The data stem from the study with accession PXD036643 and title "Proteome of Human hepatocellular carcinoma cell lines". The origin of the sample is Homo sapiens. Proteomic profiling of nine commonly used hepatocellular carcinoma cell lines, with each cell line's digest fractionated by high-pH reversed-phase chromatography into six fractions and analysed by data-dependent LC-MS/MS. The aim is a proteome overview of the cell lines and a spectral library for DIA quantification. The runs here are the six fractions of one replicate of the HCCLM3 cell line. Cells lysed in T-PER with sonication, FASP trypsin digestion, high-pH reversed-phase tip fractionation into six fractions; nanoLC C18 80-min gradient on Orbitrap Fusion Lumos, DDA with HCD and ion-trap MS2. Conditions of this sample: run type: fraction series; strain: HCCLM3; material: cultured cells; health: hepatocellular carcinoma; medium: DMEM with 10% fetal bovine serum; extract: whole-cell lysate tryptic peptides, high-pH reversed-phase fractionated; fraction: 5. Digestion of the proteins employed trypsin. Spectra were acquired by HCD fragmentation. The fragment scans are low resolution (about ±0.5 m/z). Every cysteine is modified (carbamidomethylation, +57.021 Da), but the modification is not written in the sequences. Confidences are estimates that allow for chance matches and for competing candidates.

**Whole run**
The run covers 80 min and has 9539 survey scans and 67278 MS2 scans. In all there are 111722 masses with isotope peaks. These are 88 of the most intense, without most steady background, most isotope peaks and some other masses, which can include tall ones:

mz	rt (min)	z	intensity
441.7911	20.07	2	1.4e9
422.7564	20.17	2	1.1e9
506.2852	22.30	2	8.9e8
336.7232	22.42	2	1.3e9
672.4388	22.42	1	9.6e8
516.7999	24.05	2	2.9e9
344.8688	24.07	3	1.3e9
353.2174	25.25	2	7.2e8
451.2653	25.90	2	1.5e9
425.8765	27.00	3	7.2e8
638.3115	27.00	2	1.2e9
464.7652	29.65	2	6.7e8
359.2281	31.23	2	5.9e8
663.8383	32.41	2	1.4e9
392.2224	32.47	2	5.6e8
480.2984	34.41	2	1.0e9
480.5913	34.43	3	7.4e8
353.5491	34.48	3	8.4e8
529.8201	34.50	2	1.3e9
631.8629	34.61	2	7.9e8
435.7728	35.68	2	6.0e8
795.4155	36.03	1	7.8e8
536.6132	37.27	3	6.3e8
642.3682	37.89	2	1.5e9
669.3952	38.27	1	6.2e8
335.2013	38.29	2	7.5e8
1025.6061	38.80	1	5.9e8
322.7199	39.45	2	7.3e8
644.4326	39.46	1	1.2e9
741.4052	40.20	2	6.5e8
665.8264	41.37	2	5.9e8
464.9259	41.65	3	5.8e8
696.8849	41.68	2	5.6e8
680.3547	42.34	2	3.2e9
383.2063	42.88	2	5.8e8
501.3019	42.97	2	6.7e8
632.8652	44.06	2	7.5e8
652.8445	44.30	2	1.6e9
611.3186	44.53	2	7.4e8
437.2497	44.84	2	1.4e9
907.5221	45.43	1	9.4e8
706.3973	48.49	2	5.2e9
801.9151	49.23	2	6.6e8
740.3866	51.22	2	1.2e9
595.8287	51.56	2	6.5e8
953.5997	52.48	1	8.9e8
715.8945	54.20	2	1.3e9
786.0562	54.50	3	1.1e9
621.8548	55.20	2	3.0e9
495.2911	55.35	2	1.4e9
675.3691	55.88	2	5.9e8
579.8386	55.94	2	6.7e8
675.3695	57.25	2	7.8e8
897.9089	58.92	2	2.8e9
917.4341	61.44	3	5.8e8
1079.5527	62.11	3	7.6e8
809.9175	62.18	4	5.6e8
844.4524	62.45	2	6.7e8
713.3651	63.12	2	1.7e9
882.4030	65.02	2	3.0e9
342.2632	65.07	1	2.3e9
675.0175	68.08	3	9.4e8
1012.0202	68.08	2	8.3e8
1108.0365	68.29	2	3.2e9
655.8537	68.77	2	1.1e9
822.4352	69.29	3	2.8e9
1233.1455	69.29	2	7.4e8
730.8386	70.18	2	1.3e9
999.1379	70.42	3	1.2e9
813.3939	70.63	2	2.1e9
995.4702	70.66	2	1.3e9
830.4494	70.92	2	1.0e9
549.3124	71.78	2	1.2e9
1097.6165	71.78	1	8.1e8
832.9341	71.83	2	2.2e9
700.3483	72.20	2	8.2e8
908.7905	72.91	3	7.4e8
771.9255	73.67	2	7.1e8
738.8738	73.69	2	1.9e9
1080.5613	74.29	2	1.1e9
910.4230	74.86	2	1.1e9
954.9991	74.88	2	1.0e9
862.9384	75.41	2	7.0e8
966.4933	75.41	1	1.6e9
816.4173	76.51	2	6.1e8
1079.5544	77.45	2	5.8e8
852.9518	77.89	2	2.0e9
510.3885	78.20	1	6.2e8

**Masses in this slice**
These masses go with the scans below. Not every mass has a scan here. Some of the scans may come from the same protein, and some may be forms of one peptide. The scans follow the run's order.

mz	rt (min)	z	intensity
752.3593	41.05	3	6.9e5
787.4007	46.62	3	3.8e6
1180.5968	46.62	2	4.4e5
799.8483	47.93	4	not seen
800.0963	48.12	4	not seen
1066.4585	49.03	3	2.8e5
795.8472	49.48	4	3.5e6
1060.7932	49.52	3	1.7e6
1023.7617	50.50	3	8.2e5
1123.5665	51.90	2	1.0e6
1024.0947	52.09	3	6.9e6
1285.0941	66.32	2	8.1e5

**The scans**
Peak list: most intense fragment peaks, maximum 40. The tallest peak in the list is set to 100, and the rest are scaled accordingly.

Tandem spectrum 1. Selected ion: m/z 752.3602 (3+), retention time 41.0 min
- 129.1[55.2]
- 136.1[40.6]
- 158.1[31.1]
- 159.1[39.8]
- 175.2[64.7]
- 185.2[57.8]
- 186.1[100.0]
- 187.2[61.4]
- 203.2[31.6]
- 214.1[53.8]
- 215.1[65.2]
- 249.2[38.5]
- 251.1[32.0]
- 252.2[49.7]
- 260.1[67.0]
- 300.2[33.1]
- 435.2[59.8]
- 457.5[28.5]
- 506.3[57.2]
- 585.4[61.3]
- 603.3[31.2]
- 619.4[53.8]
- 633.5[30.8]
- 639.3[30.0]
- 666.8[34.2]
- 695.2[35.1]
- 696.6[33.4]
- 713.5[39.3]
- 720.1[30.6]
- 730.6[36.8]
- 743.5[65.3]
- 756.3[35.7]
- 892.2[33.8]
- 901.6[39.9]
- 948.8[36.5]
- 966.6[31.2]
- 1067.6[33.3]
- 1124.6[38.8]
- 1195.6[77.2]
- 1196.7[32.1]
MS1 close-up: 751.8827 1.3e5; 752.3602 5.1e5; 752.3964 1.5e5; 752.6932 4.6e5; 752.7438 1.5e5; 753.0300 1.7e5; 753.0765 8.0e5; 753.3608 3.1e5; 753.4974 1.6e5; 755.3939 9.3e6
Identified fragments: {"435.2": "y3 +CQK", "506.3": "y4 +A", "619.4": "y5 +L", "756.3": "y6 +H", "966.6": "y8 +PL", "1067.6": "y9 +T", "1195.6": "y11 +GA", "666.8": "y12^2 +H", "892.2": "y16^2", "948.8": "y17^2 +N", "129.1": "b2 +GA", "260.1": "b3 +M", "136.1": "imm(Y)", "1196.7": "y11 M+1"}
Call: GAMVNATDYHGATPLHLACQK (confidence 99%)

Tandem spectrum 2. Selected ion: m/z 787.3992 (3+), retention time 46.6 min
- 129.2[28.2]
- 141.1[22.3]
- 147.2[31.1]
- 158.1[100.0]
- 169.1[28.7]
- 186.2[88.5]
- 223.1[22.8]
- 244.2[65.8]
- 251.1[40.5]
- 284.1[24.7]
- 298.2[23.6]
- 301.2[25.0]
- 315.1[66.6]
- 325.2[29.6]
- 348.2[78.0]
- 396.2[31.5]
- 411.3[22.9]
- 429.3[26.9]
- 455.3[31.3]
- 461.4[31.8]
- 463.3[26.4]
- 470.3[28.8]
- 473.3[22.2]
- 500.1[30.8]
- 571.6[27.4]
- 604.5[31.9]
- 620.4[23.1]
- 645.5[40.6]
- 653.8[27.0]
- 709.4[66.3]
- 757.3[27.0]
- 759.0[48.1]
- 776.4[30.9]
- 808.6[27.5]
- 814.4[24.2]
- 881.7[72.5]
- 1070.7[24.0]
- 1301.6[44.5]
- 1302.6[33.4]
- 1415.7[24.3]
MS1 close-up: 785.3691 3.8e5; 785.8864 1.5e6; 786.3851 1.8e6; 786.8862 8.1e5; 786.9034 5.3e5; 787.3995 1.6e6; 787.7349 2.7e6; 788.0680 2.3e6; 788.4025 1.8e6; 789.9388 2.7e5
Identified fragments: {"147.2": "y1 +K", "473.3": "y4 +QVV", "620.4": "y5 +F", "757.3": "y6 +H", "814.4": "y7 +G", "1070.7": "y9 +QQ", "1301.6": "y11 +AC", "776.4": "y13^2 +HL", "881.7": "y15^2 +PL", "186.2": "b2 +NA", "301.2": "b3 +D", "429.3": "b4 +Q", "500.1": "b5 +A", "129.2": "y1-H2O", "455.3": "y4-H2O", "169.1": "b2-NH3", "284.1": "b3-NH3", "158.1": "a2", "411.3": "b4-H2O or y10^3", "1302.6": "y11 M+1"}
Call: NADQAVPLHLACQQGHFQVVK (confidence 99%)

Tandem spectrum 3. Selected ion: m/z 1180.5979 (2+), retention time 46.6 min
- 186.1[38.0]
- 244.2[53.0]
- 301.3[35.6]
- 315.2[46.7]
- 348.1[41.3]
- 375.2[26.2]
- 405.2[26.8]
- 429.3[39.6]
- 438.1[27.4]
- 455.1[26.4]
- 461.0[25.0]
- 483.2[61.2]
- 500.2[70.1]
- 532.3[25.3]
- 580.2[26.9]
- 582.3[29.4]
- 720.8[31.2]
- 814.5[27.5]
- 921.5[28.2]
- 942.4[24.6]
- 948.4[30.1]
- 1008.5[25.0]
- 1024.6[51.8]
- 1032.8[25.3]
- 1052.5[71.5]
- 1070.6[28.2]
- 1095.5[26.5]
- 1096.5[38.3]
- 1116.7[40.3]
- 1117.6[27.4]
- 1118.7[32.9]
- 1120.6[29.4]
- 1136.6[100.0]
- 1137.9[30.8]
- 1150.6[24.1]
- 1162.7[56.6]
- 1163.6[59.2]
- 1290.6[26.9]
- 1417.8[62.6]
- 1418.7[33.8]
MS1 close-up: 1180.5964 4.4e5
The same neutral mass as scan 2, in a different charge state and at about the same time. Recurring here: that scan's b2, b3, b4, b5, y7 and y9.
Identified fragments: {"814.5": "y7", "942.4": "y8 +Q", "1070.6": "y9 +Q", "186.1": "b2 +NA", "301.3": "b3 +D", "429.3": "b4 +Q", "500.2": "b5 +A", "1290.6": "b12", "1008.5": "b18^2", "1052.5": "y9-H2O", "483.2": "b5-NH3", "582.3": "b6-NH3"}
Call: NADQAVPLHLACQQGHFQVVK (confidence 90%)

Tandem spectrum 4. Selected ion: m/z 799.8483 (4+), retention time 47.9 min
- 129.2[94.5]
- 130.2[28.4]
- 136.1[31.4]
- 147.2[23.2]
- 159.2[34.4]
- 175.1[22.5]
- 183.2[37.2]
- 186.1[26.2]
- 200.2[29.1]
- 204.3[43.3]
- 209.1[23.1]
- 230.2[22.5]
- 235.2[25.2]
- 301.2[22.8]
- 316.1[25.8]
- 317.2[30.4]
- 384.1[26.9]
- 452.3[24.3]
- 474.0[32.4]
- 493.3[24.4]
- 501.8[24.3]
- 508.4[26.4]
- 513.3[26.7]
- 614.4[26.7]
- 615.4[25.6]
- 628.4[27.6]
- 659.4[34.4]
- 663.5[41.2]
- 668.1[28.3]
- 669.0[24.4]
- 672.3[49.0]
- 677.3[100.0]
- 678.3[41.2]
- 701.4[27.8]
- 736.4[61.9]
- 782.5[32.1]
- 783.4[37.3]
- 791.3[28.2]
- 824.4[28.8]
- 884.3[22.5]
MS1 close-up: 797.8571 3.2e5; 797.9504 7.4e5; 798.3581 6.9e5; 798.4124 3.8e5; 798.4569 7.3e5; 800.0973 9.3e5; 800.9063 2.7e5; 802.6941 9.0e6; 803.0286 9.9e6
Identified fragments: {"147.2": "y1 +K", "204.3": "y2 +G", "493.3": "y4 +CE", "677.3": "y6 +PS", "824.4": "y7 +F", "884.3": "y15^2", "659.4": "b5", "129.2": "y1-H2O", "186.1": "y2-H2O", "316.1": "y3-NH3", "200.2": "a2", "136.1": "imm(Y)", "159.2": "imm(W)", "678.3": "y6 M+1"}
Call: KVMWNTAVHSEFM[+15.9949]HDHADYGFPSCEGK (confidence 55%); or KVM[+15.9949]WNTAVHSEFMHDHADYGFPSCEGK (confidence 35%)
Too few site-determining ions to place the modification firmly.

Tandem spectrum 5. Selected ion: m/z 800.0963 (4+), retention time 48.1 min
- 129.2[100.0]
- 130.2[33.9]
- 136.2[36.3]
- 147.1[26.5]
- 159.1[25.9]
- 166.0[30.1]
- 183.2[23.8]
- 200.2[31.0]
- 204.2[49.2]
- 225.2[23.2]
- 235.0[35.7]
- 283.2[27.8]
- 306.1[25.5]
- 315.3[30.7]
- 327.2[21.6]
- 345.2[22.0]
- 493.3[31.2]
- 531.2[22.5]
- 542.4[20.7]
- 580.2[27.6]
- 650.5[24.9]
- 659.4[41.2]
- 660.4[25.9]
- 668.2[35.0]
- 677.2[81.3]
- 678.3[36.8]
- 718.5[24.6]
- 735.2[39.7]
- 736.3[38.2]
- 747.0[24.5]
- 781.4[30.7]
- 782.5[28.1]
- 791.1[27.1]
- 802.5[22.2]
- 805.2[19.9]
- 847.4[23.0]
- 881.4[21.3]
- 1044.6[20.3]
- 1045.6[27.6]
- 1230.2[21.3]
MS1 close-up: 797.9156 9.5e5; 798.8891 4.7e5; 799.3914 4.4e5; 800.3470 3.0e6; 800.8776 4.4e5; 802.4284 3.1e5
Identified fragments: {"147.1": "y1 +K", "204.2": "y2 +G", "493.3": "y4 +CE", "580.2": "y5 +S", "677.2": "y6 +P", "881.4": "y8 +GF", "1044.6": "y9 +Y", "847.4": "b7", "542.4": "b9^2 +VH", "650.5": "b11^2 +SE", "718.5": "b18^3", "129.2": "y1-H2O", "200.2": "a2", "136.2": "imm(Y)", "159.1": "imm(W)", "678.3": "y6 M+1"}
Call: KVM[+15.9949]WNTAVHSEFMHDHADYGFPSCEGK selected as M+1 (confidence 85%); or KVMWNTAVHSEFM[+15.9949]HDHADYGFPSCEGK selected as M+1 (confidence 5%)
Too few site-determining ions to place the modification firmly.

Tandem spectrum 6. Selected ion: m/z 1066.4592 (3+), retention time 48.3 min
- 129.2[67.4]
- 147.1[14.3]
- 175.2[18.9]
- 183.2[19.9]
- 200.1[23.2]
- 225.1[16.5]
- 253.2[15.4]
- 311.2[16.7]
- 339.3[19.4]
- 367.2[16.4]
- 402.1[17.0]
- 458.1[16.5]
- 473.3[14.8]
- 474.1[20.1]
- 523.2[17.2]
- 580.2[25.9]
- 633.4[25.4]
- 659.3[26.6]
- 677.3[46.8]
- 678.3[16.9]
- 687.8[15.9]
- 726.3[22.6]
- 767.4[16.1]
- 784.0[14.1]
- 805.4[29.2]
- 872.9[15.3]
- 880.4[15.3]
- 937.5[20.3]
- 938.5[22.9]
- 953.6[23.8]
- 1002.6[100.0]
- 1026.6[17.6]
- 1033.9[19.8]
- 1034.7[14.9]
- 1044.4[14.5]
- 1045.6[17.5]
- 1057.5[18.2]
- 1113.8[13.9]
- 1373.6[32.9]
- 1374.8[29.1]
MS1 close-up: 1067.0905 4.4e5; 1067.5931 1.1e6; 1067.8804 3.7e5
Identified fragments: {"147.1": "y1 +K", "580.2": "y5", "677.3": "y6 +P", "339.3": "y6^2", "1044.4": "y9 +YGF", "633.4": "y16^3", "1057.5": "y18^2 +SE", "474.1": "b8^2", "129.2": "y1-H2O", "659.3": "y6-H2O", "1026.6": "y9-H2O", "200.1": "a2", "678.3": "y6 M+1"}
Call: KVM[+15.9949]WNTAVHSEFMHDHADYGFPSCEGK selected as M+1 (confidence 45%); or KVMWNTAVHSEFM[+15.9949]HDHADYGFPSCEGK selected as M+1 (confidence 15%)
Too few site-determining ions to place the modification firmly.

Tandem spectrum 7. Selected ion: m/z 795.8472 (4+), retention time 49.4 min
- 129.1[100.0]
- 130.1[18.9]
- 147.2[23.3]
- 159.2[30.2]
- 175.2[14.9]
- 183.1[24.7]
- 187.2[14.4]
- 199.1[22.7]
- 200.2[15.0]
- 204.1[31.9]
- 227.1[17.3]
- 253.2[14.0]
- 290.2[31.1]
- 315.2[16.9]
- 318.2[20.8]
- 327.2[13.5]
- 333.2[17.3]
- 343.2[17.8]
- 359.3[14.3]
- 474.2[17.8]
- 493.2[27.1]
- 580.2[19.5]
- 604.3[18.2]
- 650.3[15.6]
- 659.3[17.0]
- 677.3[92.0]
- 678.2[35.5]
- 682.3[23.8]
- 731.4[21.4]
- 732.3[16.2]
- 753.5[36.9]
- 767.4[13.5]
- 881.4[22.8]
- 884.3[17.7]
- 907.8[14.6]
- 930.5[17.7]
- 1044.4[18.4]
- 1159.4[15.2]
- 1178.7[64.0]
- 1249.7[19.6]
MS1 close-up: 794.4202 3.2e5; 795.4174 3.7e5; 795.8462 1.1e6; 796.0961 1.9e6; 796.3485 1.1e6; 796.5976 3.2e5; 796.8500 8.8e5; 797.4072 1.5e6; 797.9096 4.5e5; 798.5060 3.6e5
Identified fragments: {"147.2": "y1 +K", "204.1": "y2 +G", "333.2": "y3 +E", "493.2": "y4 +C", "580.2": "y5 +S", "677.3": "y6 +P", "881.4": "y8 +GF", "1044.4": "y9 +Y", "1159.4": "y10 +D", "359.3": "b3 +KVM", "659.3": "b5 +WN", "930.5": "b8 +TAV", "907.8": "b15^2", "767.4": "b19^3", "1178.7": "b20^2 +G", "129.1": "y1-H2O", "187.2": "y2-NH3", "315.2": "y3-H2O", "159.2": "imm(W)", "678.2": "y6 M+1"}
Call: KVMWNTAVHSEFMHDHADYGFPSCEGK (confidence 99%)

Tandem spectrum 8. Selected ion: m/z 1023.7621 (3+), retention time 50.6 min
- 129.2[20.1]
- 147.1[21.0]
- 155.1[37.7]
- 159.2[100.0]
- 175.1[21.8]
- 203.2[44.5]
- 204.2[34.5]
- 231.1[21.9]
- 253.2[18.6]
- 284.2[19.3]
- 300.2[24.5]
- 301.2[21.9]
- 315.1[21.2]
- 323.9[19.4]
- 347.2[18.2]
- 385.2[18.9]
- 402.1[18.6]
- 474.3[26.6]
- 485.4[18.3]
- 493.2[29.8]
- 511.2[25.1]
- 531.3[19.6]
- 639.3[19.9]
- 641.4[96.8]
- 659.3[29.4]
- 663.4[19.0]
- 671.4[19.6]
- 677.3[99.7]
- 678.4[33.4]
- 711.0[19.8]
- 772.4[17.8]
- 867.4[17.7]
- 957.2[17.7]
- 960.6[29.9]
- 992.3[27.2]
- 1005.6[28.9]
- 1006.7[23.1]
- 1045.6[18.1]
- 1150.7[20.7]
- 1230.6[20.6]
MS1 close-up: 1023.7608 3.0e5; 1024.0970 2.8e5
Identified fragments: {"147.1": "y1 +K", "493.2": "y4 +CEG", "677.3": "y6 +PS", "1230.6": "y11", "711.0": "y18^3", "231.1": "b2 +VM", "531.3": "b4 +WN", "129.2": "y1-H2O", "315.1": "y3-H2O", "659.3": "y6-H2O", "203.2": "a2", "159.2": "imm(W)", "678.4": "y6 M+1"}
Call: VMWNTAVHSEFM[+15.9949]HDHADYGFPSCEGK selected as M+1 (confidence 90%)

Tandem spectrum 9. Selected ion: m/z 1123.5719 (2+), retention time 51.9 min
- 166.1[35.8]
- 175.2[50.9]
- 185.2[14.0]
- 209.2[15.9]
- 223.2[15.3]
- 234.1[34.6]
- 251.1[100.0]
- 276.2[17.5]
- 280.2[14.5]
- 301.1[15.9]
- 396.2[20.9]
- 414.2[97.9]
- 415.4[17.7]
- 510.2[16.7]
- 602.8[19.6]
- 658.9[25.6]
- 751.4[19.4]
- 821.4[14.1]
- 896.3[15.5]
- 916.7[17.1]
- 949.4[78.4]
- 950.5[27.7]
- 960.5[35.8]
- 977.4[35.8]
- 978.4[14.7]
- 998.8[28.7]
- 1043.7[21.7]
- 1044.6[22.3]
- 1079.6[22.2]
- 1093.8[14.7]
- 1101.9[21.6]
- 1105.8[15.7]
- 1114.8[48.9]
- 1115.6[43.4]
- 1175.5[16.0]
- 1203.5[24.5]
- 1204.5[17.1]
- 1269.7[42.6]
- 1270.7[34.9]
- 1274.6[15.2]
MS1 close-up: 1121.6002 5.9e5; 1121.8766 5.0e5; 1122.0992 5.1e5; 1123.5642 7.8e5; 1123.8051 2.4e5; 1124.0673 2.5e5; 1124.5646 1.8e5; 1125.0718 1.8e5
Identified fragments: {"175.2": "y1 +R", "276.2": "y2 +T", "510.2": "y4 +AY", "1043.7": "y9", "1269.7": "y11 +PE", "998.8": "y17^2", "251.1": "b2 +IH", "414.2": "b3 +Y", "977.4": "b8", "1203.5": "b10 +PE", "658.9": "b11^2 +L", "396.2": "b3-H2O", "960.5": "b8-NH3", "223.2": "a2", "949.4": "a8", "1114.8": "precursor-H2O^2", "415.4": "b3 M+1", "978.4": "b8 M+1", "1204.5": "b10 M+1", "1270.7": "y11 M+1"}
Call: IHYIGQNEPELLVAHAYTR + a sodium ion in place of a proton (+21.982 Da) (site open) (confidence 40%)

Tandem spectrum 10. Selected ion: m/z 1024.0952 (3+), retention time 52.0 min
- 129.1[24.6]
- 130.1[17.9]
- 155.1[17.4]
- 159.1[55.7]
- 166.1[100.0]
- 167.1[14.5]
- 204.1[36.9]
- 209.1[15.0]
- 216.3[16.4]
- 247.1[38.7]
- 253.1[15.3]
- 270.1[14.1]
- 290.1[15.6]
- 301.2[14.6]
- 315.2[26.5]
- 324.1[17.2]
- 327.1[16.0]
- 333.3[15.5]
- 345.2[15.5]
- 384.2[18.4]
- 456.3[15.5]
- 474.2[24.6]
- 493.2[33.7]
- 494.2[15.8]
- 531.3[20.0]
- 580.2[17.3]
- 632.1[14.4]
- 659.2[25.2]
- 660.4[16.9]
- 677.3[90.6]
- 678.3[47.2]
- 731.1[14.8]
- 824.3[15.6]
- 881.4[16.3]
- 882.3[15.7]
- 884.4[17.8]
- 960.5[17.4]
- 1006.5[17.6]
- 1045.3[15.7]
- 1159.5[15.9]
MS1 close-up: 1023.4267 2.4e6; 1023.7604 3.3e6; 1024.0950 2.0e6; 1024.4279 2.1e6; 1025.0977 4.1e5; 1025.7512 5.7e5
Identified fragments: {"204.1": "y2 +GK", "333.3": "y3 +E", "493.2": "y4 +C", "247.1": "y4^2", "580.2": "y5 +S", "677.3": "y6 +P", "824.3": "y7 +F", "881.4": "y8 +G", "1159.5": "y10 +DY", "209.1": "b3^2 +VMW", "531.3": "b4 +N", "632.1": "b5 +T", "129.1": "y1-H2O", "315.2": "y3-H2O", "659.2": "y6-H2O", "159.1": "imm(W)", "678.3": "y6 M+1"}
Call: VMWNTAVHSEFM[+15.9949]HDHADYGFPSCEGK selected as M+2 (confidence 50%); or VM[+15.9949]WNTAVHSEFMHDHADYGFPSCEGK selected as M+2 (confidence 35%)
Too few site-determining ions to place the modification firmly.

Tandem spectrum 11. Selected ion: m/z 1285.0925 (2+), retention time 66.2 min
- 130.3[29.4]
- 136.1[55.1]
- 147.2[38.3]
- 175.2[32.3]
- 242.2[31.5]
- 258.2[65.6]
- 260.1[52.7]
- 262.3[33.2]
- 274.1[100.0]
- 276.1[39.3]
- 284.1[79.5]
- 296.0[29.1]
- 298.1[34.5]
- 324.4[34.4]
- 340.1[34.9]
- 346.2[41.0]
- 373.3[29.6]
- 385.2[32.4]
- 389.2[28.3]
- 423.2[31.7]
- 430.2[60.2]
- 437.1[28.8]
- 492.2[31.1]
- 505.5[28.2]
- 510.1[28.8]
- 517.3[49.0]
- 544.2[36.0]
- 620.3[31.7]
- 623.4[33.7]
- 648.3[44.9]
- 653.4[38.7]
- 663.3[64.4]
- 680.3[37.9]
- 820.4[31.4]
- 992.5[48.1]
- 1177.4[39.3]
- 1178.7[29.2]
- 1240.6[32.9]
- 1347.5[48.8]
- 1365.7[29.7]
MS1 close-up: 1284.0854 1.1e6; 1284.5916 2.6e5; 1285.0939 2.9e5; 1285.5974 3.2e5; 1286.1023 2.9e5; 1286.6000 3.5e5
Identified fragments: {"147.2": "y1 +K", "260.1": "y2 +L", "373.3": "y3 +L", "430.2": "y4 +G", "517.3": "y5 +S", "648.3": "y6 +M", "820.4": "y8 +GD", "992.5": "y10 +AT", "653.4": "y13^2 +TLV", "1177.4": "b11", "1365.7": "b13 +ST", "242.2": "y2-H2O", "284.1": "b3-H2O", "385.2": "b4-H2O", "1347.5": "b13-H2O", "175.2": "a2", "274.1": "a3"}
Call: DSVTCAGFSHDSTLVATGDMSGLLK (confidence 90%)

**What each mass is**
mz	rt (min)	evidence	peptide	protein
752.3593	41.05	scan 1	GAMVNATDYHGATPLHLACQK	ANKRD27
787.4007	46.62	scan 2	NADQAVPLHLACQQGHFQVVK	ANKRD27
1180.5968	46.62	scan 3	NADQAVPLHLACQQGHFQVVK	ANKRD27
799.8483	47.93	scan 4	KVMWNTAVHSEFM[+15.9949]HDHADYGFPSCEGK (site uncertain)	GSR
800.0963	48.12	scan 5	KVM[+15.9949]WNTAVHSEFMHDHADYGFPSCEGK selected as M+1 (site uncertain)	GSR
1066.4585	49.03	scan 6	KVM[+15.9949]WNTAVHSEFMHDHADYGFPSCEGK selected as M+1 (only a guess)	GSR, if the peptide is right
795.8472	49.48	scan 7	KVMWNTAVHSEFMHDHADYGFPSCEGK	GSR
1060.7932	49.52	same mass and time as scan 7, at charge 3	KVMWNTAVHSEFMHDHADYGFPSCEGK	GSR
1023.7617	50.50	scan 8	VMWNTAVHSEFM[+15.9949]HDHADYGFPSCEGK selected as M+1	GSR
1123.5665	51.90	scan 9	IHYIGQNEPELLVAHAYTR, carrying a sodium ion in place of a proton (+21.982 Da) at an undetermined site (only a guess)	HMOX2, if the peptide is right
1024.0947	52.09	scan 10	VMWNTAVHSEFM[+15.9949]HDHADYGFPSCEGK selected as M+2 (site uncertain)	GSR
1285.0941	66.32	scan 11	DSVTCAGFSHDSTLVATGDMSGLLK	AAMP

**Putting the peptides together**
- Scans 1, 2 and 3: 2 peptides of Ankyrin repeat domain-containing protein 27 (ANKRD27, Q96NW4). These scans cover residues 486-506 and 774-794 of its 1050 residues.
- Scans 4, 5, 7, 8 and 10: 2 peptides of Glutathione reductase, mitochondrial (GSR, P00390). These scans cover residues 111-137 of its 522 residues. Scan 6 may belong here too.